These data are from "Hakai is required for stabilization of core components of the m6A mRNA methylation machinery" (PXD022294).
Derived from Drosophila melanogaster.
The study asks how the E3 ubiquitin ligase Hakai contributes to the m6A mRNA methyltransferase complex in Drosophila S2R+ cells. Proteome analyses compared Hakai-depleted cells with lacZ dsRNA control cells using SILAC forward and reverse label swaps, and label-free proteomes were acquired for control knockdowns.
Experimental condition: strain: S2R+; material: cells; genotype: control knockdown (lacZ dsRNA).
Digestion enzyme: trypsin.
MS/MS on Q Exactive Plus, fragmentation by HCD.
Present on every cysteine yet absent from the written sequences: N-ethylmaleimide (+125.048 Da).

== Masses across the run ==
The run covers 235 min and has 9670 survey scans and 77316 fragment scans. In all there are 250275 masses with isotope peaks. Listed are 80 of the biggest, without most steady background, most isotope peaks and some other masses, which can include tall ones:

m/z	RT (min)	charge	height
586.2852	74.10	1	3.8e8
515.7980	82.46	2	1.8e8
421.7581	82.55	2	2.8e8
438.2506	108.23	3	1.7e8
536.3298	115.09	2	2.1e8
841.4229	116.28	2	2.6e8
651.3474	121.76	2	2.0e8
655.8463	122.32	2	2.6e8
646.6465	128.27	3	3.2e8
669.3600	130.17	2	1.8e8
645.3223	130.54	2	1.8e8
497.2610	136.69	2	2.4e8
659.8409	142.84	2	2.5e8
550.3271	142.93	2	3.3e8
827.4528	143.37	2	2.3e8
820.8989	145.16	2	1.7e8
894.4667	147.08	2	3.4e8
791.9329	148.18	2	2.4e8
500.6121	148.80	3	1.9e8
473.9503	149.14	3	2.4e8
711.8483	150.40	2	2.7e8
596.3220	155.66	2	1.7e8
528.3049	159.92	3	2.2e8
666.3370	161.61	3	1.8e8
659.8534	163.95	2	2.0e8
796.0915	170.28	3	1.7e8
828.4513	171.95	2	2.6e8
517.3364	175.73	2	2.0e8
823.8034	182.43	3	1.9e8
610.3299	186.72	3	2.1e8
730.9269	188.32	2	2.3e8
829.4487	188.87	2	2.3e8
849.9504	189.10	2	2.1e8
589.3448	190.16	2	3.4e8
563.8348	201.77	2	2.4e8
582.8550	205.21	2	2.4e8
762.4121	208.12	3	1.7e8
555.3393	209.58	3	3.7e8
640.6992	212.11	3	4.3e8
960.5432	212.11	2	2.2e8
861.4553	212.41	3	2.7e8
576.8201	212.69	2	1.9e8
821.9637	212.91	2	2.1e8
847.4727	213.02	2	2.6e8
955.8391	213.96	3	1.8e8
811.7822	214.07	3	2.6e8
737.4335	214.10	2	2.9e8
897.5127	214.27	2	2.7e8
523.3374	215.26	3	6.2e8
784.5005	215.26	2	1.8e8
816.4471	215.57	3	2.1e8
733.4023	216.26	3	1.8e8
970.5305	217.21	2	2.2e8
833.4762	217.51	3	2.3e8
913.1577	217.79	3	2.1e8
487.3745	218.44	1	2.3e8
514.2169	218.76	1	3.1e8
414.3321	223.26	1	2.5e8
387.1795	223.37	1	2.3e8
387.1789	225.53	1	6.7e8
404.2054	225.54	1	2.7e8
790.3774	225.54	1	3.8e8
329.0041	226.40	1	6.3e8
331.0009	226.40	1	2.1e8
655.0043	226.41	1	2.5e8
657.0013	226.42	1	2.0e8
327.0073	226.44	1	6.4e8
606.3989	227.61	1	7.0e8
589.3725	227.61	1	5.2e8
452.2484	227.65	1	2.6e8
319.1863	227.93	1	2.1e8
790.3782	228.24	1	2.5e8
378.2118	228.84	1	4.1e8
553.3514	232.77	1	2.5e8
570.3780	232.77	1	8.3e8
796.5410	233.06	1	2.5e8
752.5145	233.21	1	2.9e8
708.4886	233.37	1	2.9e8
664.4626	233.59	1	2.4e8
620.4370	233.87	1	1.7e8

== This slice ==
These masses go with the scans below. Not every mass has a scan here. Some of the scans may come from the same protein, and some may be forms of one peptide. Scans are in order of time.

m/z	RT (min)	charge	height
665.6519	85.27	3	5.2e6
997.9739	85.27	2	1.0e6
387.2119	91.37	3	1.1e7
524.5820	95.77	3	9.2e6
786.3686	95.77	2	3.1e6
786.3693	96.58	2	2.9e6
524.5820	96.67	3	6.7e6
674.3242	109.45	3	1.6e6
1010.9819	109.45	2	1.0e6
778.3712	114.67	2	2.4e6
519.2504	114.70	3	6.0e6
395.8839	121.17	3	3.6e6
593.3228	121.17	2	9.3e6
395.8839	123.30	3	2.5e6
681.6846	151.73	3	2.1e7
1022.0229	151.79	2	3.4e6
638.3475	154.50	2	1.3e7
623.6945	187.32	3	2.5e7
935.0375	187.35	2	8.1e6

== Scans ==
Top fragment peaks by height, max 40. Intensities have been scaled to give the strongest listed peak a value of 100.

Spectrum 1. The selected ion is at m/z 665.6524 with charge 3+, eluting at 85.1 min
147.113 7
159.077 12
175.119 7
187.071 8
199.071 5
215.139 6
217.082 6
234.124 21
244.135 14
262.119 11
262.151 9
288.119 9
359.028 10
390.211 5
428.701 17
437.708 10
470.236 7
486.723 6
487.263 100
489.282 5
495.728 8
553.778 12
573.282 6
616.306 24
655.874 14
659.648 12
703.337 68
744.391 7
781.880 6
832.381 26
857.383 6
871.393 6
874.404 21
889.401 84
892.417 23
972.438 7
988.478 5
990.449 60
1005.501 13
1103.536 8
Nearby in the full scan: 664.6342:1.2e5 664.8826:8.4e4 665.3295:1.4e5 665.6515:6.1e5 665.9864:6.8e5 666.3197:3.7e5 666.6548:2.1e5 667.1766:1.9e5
Interpreted peaks:
* 175.119 = y1+ +R
* 262.151 = y2+ +S
* 487.263 = y4+ +PQ
* 244.135 = y4++
* 616.306 = y5+ +E
* 703.337 = y6+ +S
* 832.381 = y7+ +E
* 889.401 = y8+ +G
* 990.449 = y9+ +T
* 495.728 = y9++
* 1103.536 = y10+ +L
* 262.119 = b2+ +NF
* 390.211 = b3+ +K
* 489.282 = b4+ +V
* 892.417 = b8+
* 1005.501 = b9+ +L
* 553.778 = b10++ +T
* 470.236 = y4-NH3+
* 871.393 = y8-H2O+
* 972.438 = y9-H2O+
* 486.723 = y9-H2O++
* 874.404 = b8-H2O+
* 437.708 = b8-H2O++
* 988.478 = b9-NH3+
* 573.282 = b11-H2O++
* 234.124 = a2+
* 659.648 = parent-H2O+++
* 159.077 = internal-TG
* 187.071 = internal-GE
* 199.071 = internal-ES-H2O
* 215.139 = internal-LT
* 217.082 = internal-ES
* 288.119 = internal-TGE
ID: NFKVDNSSLTGESEPQSR (prob. 99%)

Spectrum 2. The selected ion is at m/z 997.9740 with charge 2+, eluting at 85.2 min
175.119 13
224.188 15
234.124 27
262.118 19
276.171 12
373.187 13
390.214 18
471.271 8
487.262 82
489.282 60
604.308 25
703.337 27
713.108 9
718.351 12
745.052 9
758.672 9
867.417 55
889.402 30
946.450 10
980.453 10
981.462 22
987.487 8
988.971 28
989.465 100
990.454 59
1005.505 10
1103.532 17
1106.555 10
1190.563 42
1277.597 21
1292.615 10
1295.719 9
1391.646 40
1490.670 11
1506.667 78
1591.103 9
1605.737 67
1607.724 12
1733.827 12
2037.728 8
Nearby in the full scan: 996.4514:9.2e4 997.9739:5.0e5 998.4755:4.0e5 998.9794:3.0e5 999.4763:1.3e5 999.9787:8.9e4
The same neutral mass as scan 1, at another charge and at about the same time. Shared peaks include scan 1's b4+, b9+, y1+, y4+, y6+, y8+, y9+ and y10+.
Interpreted peaks:
* 175.119 = y1+ +R
* 487.262 = y4+ +PQS
* 703.337 = y6+ +SE
* 889.402 = y8+ +GE
* 990.454 = y9+ +T
* 1103.532 = y10+ +L
* 1190.563 = y11+ +S
* 1277.597 = y12+ +S
* 1391.646 = y13+ +N
* 1506.667 = y14+ +D
* 262.118 = b2+ +NF
* 390.214 = b3+ +K
* 489.282 = b4+ +V
* 604.308 = b5+ +D
* 718.351 = b6+ +N
* 1005.505 = b9+ +SSL
* 1106.555 = b10+ +T
* 1292.615 = b12+ +GE
* 1605.737 = b15+ +SEP
* 373.187 = b3-NH3+
* 471.271 = b4-H2O+
* 987.487 = b9-H2O+
* 1490.670 = b14-H2O+
* 234.124 = a2+
* 988.971 = parent-H2O++
* 989.465 = parent-NH3++
* 276.171 = internal-FK
ID: NFKVDNSSLTGESEPQSR (prob. 99%)

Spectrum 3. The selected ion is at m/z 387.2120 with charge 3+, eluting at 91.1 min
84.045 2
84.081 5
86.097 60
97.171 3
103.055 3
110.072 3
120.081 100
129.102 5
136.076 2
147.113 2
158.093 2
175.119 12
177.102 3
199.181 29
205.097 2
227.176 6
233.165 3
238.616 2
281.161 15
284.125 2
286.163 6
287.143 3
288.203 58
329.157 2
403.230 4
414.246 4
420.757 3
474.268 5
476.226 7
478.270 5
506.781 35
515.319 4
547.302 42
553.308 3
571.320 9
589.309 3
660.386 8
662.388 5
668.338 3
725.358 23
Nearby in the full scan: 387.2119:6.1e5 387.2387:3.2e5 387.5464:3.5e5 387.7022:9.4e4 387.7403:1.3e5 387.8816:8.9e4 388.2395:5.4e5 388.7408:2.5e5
Interpreted peaks:
* 175.119 = y1+ +R
* 288.203 = y2+ +I
* 403.230 = y3+ +D
* 474.268 = y4+ +A
* 571.320 = y5+ +P
* 286.163 = y5++
* 420.757 = y7++ +RI
* 478.270 = y8++ +D
* 506.781 = y9++ +G
* 205.097 = b2+ +FG
* 476.226 = b4+ +DR
* 238.616 = b4++
* 589.309 = b5+ +I
* 158.093 = y1-NH3+
* 553.308 = y5-H2O+
* 177.102 = a2+
* 284.125 = internal-PAD
* 329.157 = internal-GDR
* 86.097 = immonium L/I
* 120.081 = immonium F
ID: FGDRIPADIR (prob. 99%)

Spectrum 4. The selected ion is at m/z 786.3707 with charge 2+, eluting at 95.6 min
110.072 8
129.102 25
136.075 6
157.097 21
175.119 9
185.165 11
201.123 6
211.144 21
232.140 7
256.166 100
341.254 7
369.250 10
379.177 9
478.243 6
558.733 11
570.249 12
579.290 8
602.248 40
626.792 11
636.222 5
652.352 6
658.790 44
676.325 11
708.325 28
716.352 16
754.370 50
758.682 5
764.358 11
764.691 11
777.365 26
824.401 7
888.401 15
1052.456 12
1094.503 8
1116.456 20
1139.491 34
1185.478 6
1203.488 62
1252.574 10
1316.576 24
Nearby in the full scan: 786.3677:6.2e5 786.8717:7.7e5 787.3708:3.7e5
Interpreted peaks:
* 175.119 = y1+ +R
* 232.140 = y2+ +G
* 379.177 = y3+ +M(ox)
* 478.243 = y4+ +V
* 579.290 = y5+ +T
* 716.352 = y6+ +H
* 888.401 = y8+ +GD
* 1116.456 = y9+ +C
* 558.733 = y9++
* 1203.488 = y10+ +S
* 602.248 = y10++
* 1316.576 = y11+ +I
* 658.790 = y11++
* 708.325 = y12++ +V
* 157.097 = b2+ +GV
* 256.166 = b3+ +V
* 369.250 = b4+ +I
* 1094.503 = b10+
* 652.352 = y6-CH4SO+
* 824.401 = y8-CH4SO+
* 1052.456 = y9-CH4SO+
* 1139.491 = y10-CH4SO+
* 1185.478 = y10-H2O+
* 570.249 = y10-CH4SO++
* 1252.574 = y11-CH4SO+
* 626.792 = y11-CH4SO++
* 676.325 = y12-CH4SO++
* 129.102 = a2+
* 341.254 = a4+
* 754.370 = parent-CH4SO++
* 777.365 = parent-H2O++
* 201.123 = internal-IS
* 110.072 = immonium H
ID: GVVISCGDHTVM(ox)GR (prob. 99%)

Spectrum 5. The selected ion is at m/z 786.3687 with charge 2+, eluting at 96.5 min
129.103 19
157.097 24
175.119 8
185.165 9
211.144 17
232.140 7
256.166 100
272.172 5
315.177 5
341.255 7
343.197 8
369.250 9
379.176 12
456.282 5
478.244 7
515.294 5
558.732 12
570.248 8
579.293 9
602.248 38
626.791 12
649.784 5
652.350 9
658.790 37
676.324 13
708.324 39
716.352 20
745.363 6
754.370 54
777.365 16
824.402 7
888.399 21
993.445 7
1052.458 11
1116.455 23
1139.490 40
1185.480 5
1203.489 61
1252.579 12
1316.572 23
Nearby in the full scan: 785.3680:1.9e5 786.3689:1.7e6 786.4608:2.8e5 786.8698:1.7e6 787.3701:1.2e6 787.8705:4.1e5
The same precursor as scan 4. Shared peaks include scan 4's y8+, y9+, y9++, y10+, y10++, y11+, y11++ and y12++.
Interpreted peaks:
* 175.119 = y1+ +R
* 232.140 = y2+ +G
* 379.176 = y3+ +M(ox)
* 478.244 = y4+ +V
* 579.293 = y5+ +T
* 716.352 = y6+ +H
* 888.399 = y8+ +GD
* 1116.455 = y9+ +C
* 558.732 = y9++
* 1203.489 = y10+ +S
* 602.248 = y10++
* 1316.572 = y11+ +I
* 658.790 = y11++
* 708.324 = y12++ +V
* 157.097 = b2+ +GV
* 256.166 = b3+ +V
* 369.250 = b4+ +I
* 456.282 = b5+ +S
* 993.445 = b9+
* 315.177 = y3-CH4SO+
* 515.294 = y5-CH4SO+
* 652.350 = y6-CH4SO+
* 824.402 = y8-CH4SO+
* 1052.458 = y9-CH4SO+
* 1139.490 = y10-CH4SO+
* 1185.480 = y10-H2O+
* 570.248 = y10-CH4SO++
* 1252.579 = y11-CH4SO+
* 626.791 = y11-CH4SO++
* 649.784 = y11-H2O++
* 676.324 = y12-CH4SO++
* 129.103 = a2+
* 341.255 = a4+
* 754.370 = parent-CH4SO++
* 777.365 = parent-H2O++
ID: GVVISCGDHTVM(ox)GR (prob. 99%)

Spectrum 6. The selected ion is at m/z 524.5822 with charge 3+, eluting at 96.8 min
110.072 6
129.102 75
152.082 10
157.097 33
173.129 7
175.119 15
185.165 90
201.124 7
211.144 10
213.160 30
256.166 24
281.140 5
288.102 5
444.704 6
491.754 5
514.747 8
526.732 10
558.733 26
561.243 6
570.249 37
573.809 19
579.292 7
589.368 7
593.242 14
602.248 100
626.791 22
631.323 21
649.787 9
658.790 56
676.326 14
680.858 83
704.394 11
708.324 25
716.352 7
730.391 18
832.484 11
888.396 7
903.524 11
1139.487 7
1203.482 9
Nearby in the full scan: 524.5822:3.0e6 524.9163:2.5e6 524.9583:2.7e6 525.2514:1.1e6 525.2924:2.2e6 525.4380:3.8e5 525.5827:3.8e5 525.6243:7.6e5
Same neutral mass as scan 5, at another charge and at about the same time. Recurring here: scan 5's y5+, y6+, y8+, y9++, y10+, y10++, y11++ and y12++.
Interpreted peaks:
* 175.119 = y1+ +R
* 579.292 = y5+
* 716.352 = y6+ +H
* 888.396 = y8+ +GD
* 444.704 = y8++
* 558.733 = y9++ +C
* 1203.482 = y10+ +S
* 602.248 = y10++
* 658.790 = y11++ +I
* 708.324 = y12++ +V
* 157.097 = b2+ +GV
* 256.166 = b3+ +V
* 526.732 = y9-CH4SO++
* 1139.487 = y10-CH4SO+
* 570.249 = y10-CH4SO++
* 593.242 = y10-H2O++
* 626.791 = y11-CH4SO++
* 649.787 = y11-H2O++
* 676.326 = y12-CH4SO++
* 129.102 = a2+
* 173.129 = internal-IS-CO
* 201.124 = internal-IS
* 110.072 = immonium H
ID: GVVISCGDHTVM(ox)GR (prob. 99%)
Looks chimeric with: LVVDNEAKDSTLIR, charge 3, m/z 524.96; its peaks: b2+ 213.160, y5+ 589.368, y6+ 704.394, y7+ 832.484, y8+ 903.524

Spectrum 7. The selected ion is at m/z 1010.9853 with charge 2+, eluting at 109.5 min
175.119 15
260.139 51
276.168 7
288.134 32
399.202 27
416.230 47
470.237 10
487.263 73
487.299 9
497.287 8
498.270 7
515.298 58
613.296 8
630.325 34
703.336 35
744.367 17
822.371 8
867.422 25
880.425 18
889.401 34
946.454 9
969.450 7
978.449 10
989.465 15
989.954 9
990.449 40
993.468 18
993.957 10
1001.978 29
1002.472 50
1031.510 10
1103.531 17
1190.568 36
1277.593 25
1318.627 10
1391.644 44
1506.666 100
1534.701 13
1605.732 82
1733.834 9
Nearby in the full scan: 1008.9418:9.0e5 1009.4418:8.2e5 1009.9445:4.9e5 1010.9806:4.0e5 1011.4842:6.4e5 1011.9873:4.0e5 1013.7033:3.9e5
Against scan 1, the neutral mass is about 26.02 Da heavier. Shared peaks include scan 1's y1+, y4+, y6+, y8+, y9+ and y10+. Shifted by that mass: that scan's b2+ to 288.134, b3+ to 416.230, b4+ to 515.298, b9+ to 1031.510.
Interpreted peaks:
* 175.119 = y1+ +R
* 487.263 = y4+ +PQS
* 703.336 = y6+ +SE
* 889.401 = y8+ +GE
* 990.449 = y9+ +T
* 1103.531 = y10+ +L
* 1190.568 = y11+ +S
* 1277.593 = y12+ +S
* 1391.644 = y13+ +N
* 1506.666 = y14+ +D
* 1605.732 = y15+ +V
* 1733.834 = y16+ +K
* 867.422 = y16++
* 288.134 = b2+ +(+26)-NF
* 416.230 = b3+ +K
* 515.298 = b4+ +V
* 630.325 = b5+ +D
* 744.367 = b6+ +N
* 1031.510 = b9+ +SSL
* 1318.627 = b12+ +TGE
* 1534.701 = b14+ +SE
* 470.237 = y4-NH3+
* 399.202 = b3-NH3+
* 497.287 = b4-H2O+
* 498.270 = b4-NH3+
* 613.296 = b5-NH3+
* 260.139 = a2+
* 1001.978 = parent-H2O++
* 1002.472 = parent-NH3++
* 276.168 = internal-FK
ID: (+26)-NFKVDNSSLTGESEPQSR (prob. 85%)

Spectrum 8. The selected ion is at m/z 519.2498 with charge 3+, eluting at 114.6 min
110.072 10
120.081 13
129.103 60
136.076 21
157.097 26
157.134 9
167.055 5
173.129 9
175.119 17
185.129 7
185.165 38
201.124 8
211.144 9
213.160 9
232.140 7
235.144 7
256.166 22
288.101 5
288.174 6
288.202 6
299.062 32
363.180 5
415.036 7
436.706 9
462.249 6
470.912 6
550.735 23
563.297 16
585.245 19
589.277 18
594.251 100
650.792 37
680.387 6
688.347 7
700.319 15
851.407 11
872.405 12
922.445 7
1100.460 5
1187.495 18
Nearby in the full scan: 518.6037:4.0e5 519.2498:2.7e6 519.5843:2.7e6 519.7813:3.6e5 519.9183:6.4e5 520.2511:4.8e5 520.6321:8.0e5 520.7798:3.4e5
Relative to scan 5, this peptide measures about 16.00 Da lighter. Recurring here: that scan's b2+, b3+, y1+ and y2+. Moved by the same mass: scan 5's y3+ to 363.180, y4+ to 462.249, y5+ to 563.297, y8+ to 872.405, y9+ to 1100.460.
Interpreted peaks:
* 175.119 = y1+ +R
* 232.140 = y2+ +G
* 363.180 = y3+ +M
* 462.249 = y4+ +V
* 563.297 = y5+ +T
* 872.405 = y8+ +GDH
* 436.706 = y8++
* 1100.460 = y9+ +C
* 550.735 = y9++
* 1187.495 = y10+ +S
* 594.251 = y10++
* 650.792 = y11++ +I
* 157.097 = b2+ +GV
* 256.166 = b3+ +V
* 585.245 = y10-H2O++
* 129.103 = a2+
* 173.129 = internal-IS-CO
* 185.165 = internal-VI-CO
* 201.124 = internal-IS
* 213.160 = internal-VI
* 110.072 = immonium H
ID: GVVISCGDHTVMGR (prob. 99%)

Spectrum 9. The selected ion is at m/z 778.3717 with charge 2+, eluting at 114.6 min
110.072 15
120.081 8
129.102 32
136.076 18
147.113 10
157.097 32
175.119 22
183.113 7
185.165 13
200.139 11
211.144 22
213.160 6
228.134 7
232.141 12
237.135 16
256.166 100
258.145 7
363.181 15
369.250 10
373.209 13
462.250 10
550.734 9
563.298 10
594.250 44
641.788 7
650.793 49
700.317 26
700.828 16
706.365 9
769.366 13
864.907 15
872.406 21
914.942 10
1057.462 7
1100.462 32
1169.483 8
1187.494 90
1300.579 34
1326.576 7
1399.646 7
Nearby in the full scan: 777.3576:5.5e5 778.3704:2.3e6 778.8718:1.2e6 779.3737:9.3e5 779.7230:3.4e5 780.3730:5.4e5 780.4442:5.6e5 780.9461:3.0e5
Same neutral mass as scan 8, in a different charge state and at about the same time. The peaks in common include that scan's y4+, y5+, y8+, y9+, y9++, y10+, y10++ and y11++.
Interpreted peaks:
* 175.119 = y1+ +R
* 232.141 = y2+ +G
* 363.181 = y3+ +M
* 462.250 = y4+ +V
* 563.298 = y5+ +T
* 872.406 = y8+ +GDH
* 1100.462 = y9+ +C
* 550.734 = y9++
* 1187.494 = y10+ +S
* 594.250 = y10++
* 1300.579 = y11+ +I
* 650.793 = y11++
* 1399.646 = y12+ +V
* 157.097 = b2+ +GV
* 256.166 = b3+ +V
* 369.250 = b4+ +I
* 1169.483 = y10-H2O+
* 641.788 = y11-H2O++
* 129.102 = a2+
* 769.366 = parent-H2O++
* 185.165 = internal-VI-CO
* 213.160 = internal-VI
* 110.072 = immonium H
ID: GVVISCGDHTVMGR (prob. 99%)

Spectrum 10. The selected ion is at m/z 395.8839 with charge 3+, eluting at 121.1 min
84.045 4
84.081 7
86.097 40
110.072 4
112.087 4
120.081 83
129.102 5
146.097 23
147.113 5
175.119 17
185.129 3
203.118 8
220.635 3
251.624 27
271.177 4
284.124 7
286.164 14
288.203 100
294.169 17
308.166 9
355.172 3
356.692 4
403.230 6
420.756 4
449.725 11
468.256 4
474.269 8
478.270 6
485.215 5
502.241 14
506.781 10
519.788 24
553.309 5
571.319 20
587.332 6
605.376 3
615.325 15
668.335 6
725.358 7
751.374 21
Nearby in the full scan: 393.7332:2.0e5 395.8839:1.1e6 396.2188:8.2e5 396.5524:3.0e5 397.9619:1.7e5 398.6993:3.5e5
Against scan 3, the neutral mass is about 26.02 Da heavier. Shared peaks include that scan's y2+, y3+, y4+, y5+, y5++, y7++, y8++ and y9++. Shifted by that mass, divided by the ion's charge: that scan's b4+ to 502.241, b4++ to 251.624, b5+ to 615.325.
Interpreted peaks:
* 175.119 = y1+ +R
* 288.203 = y2+ +I
* 403.230 = y3+ +D
* 474.269 = y4+ +A
* 571.319 = y5+ +P
* 286.164 = y5++
* 420.756 = y7++ +RI
* 478.270 = y8++ +D
* 506.781 = y9++ +G
* 502.241 = b4+
* 251.624 = b4++
* 615.325 = b5+ +I
* 308.166 = b5++
* 356.692 = b6++ +P
* 449.725 = b8++ +AD
* 271.177 = y2-NH3+
* 553.309 = y5-H2O+
* 485.215 = b4-NH3+
* 146.097 = a1+
* 203.118 = a2+
* 587.332 = a5+
* 284.124 = internal-PAD
* 86.097 = immonium L/I
* 112.087 = immonium R-NH3
* 120.081 = immonium F
ID: (+26)-FGDRIPADIR (prob. 85%)

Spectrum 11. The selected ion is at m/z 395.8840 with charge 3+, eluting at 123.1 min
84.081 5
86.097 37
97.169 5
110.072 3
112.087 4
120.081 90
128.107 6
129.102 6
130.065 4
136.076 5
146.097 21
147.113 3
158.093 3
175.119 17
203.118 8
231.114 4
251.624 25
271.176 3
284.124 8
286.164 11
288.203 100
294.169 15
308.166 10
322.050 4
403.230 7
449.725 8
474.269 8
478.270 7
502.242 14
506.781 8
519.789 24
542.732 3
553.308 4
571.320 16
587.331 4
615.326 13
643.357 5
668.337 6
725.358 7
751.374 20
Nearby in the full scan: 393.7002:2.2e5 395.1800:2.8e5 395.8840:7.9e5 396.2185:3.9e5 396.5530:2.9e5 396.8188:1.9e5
The same precursor as scan 10, but 2 min later. Shared peaks include that scan's y1+, y2+, y3+, y4+, y5+, y5++, y8++ and y9++.
Interpreted peaks:
* 175.119 = y1+ +R
* 288.203 = y2+ +I
* 403.230 = y3+ +D
* 474.269 = y4+ +A
* 571.320 = y5+ +P
* 286.164 = y5++
* 478.270 = y8++ +DRI
* 506.781 = y9++ +G
* 231.114 = b2+ +(+26)-FG
* 502.242 = b4+ +DR
* 251.624 = b4++
* 615.326 = b5+ +I
* 308.166 = b5++
* 449.725 = b8++ +PAD
* 158.093 = y1-NH3+
* 271.176 = y2-NH3+
* 553.308 = y5-H2O+
* 146.097 = a1+
* 203.118 = a2+
* 587.331 = a5+
* 284.124 = internal-PAD
* 86.097 = immonium L/I
* 112.087 = immonium R-NH3
* 120.081 = immonium F
ID: (+26)-FGDRIPADIR (prob. 80%)

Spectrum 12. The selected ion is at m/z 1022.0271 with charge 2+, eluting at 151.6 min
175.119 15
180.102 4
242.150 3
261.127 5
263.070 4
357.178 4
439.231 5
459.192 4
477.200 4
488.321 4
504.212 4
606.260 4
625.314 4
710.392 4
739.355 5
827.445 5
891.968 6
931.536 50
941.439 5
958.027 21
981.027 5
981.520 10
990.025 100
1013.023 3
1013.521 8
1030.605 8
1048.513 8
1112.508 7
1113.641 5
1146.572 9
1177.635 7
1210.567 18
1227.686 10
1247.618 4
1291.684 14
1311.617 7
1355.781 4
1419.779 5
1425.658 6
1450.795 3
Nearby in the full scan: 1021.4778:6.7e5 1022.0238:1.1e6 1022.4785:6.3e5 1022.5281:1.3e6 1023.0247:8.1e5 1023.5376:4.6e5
Interpreted peaks:
* 175.119 = y1+ +R
* 488.321 = y4+ +TVI
* 931.536 = y8+
* 1030.605 = y9+ +V
* 1177.635 = y10+ +M(ox)
* 1291.684 = y11+ +N
* 1419.779 = y12+ +K
* 710.392 = y12++
* 827.445 = y14++ +SF
* 891.968 = y15++ +E
* 261.127 = b2+ +IM(ox)
* 477.200 = b4+ +ES
* 1112.508 = b9+
* 1113.641 = y10-CH4SO+
* 1227.686 = y11-CH4SO+
* 1355.781 = y12-CH4SO+
* 459.192 = b4-H2O+
* 606.260 = b5-H2O+
* 1048.513 = b9-CH4SO+
* 990.025 = parent-CH4SO++
* 1013.023 = parent-H2O++
* 1013.521 = parent-NH3++
ID: IM(ox)ESFKNM(ox)VPQFATVIR (prob. 99%)

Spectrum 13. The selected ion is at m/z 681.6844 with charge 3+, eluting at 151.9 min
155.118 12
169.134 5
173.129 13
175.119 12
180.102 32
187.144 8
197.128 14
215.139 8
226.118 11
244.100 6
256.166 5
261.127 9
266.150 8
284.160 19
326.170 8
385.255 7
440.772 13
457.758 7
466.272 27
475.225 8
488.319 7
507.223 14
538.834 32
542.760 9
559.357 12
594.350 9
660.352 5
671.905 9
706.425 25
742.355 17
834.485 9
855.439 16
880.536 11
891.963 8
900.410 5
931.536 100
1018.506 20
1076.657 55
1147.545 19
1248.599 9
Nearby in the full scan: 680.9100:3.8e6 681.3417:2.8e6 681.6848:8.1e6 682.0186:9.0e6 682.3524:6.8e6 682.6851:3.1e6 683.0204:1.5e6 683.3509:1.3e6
Same neutral mass as scan 12, in a different charge state and at about the same time. Recurring here: that scan's b2+, y1+, y4+, y8+ and y15++.
Interpreted peaks:
* 175.119 = y1+ +R
* 488.319 = y4+ +TVI
* 559.357 = y5+ +A
* 706.425 = y6+ +F
* 834.485 = y7+ +Q
* 931.536 = y8+ +P
* 466.272 = y8++
* 891.963 = y15++
* 261.127 = b2+ +IM(ox)
* 507.223 = b8++
* 457.758 = y8-NH3++
* 197.128 = b2-CH4SO+
* 326.170 = b3-CH4SO+
* 660.352 = parent-CH4SO+++
ID: IM(ox)ESFKNM(ox)VPQFATVIR (prob. 99%)

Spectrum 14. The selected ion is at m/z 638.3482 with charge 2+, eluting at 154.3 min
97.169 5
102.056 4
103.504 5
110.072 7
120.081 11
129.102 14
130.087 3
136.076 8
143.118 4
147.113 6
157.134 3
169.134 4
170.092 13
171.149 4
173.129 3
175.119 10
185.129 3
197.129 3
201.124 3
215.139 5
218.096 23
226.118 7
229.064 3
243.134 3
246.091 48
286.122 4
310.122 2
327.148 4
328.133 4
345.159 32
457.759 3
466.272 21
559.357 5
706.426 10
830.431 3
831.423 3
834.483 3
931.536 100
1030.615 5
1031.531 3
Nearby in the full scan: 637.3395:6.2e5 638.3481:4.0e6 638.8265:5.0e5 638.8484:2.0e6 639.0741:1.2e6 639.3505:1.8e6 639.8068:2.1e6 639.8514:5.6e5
Relative to scan 13, the neutral mass is about 767.35 Da lighter. Recurring here: that scan's y1+, y5+, y6+, y7+, y8+ and y8++.
Interpreted peaks:
* 175.119 = y1+ +R
* 559.357 = y5+
* 706.426 = y6+ +F
* 834.483 = y7+ +Q
* 931.536 = y8+ +P
* 466.272 = y8++
* 1030.615 = y9+ +V
* 246.091 = b2+ +NM
* 345.159 = b3+ +V
* 457.759 = y8-NH3++
* 229.064 = b2-NH3+
* 327.148 = b3-H2O+
* 328.133 = b3-NH3+
* 218.096 = a2+
* 169.134 = internal-VP-CO
* 173.129 = internal-TV-CO
* 197.129 = internal-VP
* 201.124 = internal-TV
* 226.118 = internal-PQ
* 120.081 = immonium F
ID: NMVPQFATVIR (prob. 99%)

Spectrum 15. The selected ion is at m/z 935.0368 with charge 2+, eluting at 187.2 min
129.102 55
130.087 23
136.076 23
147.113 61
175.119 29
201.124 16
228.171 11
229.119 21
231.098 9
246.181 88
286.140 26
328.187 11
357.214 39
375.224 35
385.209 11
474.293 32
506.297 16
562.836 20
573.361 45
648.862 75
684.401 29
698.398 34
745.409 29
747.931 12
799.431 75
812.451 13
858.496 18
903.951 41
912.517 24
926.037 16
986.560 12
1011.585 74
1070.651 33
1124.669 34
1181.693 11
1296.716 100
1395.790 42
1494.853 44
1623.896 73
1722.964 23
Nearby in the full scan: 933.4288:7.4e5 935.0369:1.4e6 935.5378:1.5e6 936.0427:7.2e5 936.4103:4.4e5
Interpreted peaks:
* 147.113 = y1+ +K
* 246.181 = y2+ +V
* 375.224 = y3+ +E
* 474.293 = y4+ +V
* 573.361 = y5+ +V
* 745.409 = y7+ +GD
* 858.496 = y8+ +L
* 1070.651 = y10+ +LV
* 684.401 = b6+
* 799.431 = b7+ +D
* 912.517 = b8+ +L
* 1011.585 = b9+ +V
* 506.297 = b9++
* 1124.669 = b10+ +L
* 562.836 = b10++
* 1181.693 = b11+ +G
* 1296.716 = b12+ +D
* 648.862 = b12++
* 1395.790 = b13+ +V
* 698.398 = b13++
* 1494.853 = b14+ +V
* 747.931 = b14++
* 1623.896 = b15+ +E
* 812.451 = b15++
* 1722.964 = b16+ +V
* 129.102 = y1-H2O+
* 130.087 = y1-NH3+
* 228.171 = y2-H2O+
* 357.214 = y3-H2O+
* 926.037 = parent-H2O++
* 201.124 = internal-DL-CO
* 229.119 = internal-DL
* 286.140 = internal-LGD
* 328.187 = internal-DLV
* 385.209 = internal-VLGD
ID: LTLRAEDLVLGDVVEVK (prob. 99%)

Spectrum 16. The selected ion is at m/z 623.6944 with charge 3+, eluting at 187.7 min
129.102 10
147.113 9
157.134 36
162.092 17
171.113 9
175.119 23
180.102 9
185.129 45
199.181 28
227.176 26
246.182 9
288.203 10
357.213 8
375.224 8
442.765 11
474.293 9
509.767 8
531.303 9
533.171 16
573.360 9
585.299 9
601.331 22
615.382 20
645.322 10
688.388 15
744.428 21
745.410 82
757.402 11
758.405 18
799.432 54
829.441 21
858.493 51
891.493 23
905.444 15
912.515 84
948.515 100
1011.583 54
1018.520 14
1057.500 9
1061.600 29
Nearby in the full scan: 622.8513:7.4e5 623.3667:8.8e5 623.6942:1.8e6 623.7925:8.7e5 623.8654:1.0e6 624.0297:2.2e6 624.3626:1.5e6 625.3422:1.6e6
Same neutral mass as scan 15, in a different charge state and at about the same time. Recurring here: scan 15's b9+, y1+, y2+, y3+, y4+, y5+, y7+ and y8+.
Interpreted peaks:
* 147.113 = y1+ +K
* 246.182 = y2+ +V
* 375.224 = y3+ +E
* 474.293 = y4+ +V
* 573.360 = y5+ +V
* 688.388 = y6+ +D
* 745.410 = y7+ +G
* 858.493 = y8+ +L
* 799.432 = b7+
* 912.515 = b8+ +L
* 1011.583 = b9+ +V
* 129.102 = y1-H2O+
* 357.213 = y3-H2O+
* 171.113 = internal-LG
ID: LTLRAEDLVLGDVVEVK (prob. 99%)

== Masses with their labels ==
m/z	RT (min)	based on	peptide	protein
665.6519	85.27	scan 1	NFKVDNSSLTGESEPQSR	Atpalpha
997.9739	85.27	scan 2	NFKVDNSSLTGESEPQSR	Atpalpha
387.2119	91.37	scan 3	FGDRIPADIR	Atpalpha
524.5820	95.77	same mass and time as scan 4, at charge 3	GVVISCGDHTVM(ox)GR	Atpalpha
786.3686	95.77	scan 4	GVVISCGDHTVM(ox)GR	Atpalpha
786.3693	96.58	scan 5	GVVISCGDHTVM(ox)GR	Atpalpha
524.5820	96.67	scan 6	GVVISCGDHTVM(ox)GR	Atpalpha
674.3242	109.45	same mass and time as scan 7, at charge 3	(+26)-NFKVDNSSLTGESEPQSR	Atpalpha
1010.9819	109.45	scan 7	(+26)-NFKVDNSSLTGESEPQSR	Atpalpha
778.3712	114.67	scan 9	GVVISCGDHTVMGR	Atpalpha
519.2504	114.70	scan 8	GVVISCGDHTVMGR	Atpalpha
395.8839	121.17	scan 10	(+26)-FGDRIPADIR	Atpalpha
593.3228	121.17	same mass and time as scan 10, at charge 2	(+26)-FGDRIPADIR	Atpalpha
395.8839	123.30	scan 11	(+26)-FGDRIPADIR (uncertain)	Atpalpha, if the peptide is right
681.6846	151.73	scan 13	IM(ox)ESFKNM(ox)VPQFATVIR	Atpalpha
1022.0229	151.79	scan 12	IM(ox)ESFKNM(ox)VPQFATVIR	Atpalpha
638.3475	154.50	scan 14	NMVPQFATVIR	Atpalpha
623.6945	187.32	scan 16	LTLRAEDLVLGDVVEVK	Atpalpha
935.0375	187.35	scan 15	LTLRAEDLVLGDVVEVK	Atpalpha

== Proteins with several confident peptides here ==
- Scans 1, 2, 3, 4, 5, 6, 7, 8, 9, 10, 12, 13, 14, 15 and 16: 6 peptides of Sodium/potassium-transporting ATPase subunit alpha (Atpalpha, P13607). These scans cover residues 175-191, 196-222, 228-245 and 274-287 of its 1041 residues. Scan 11 may belong here too.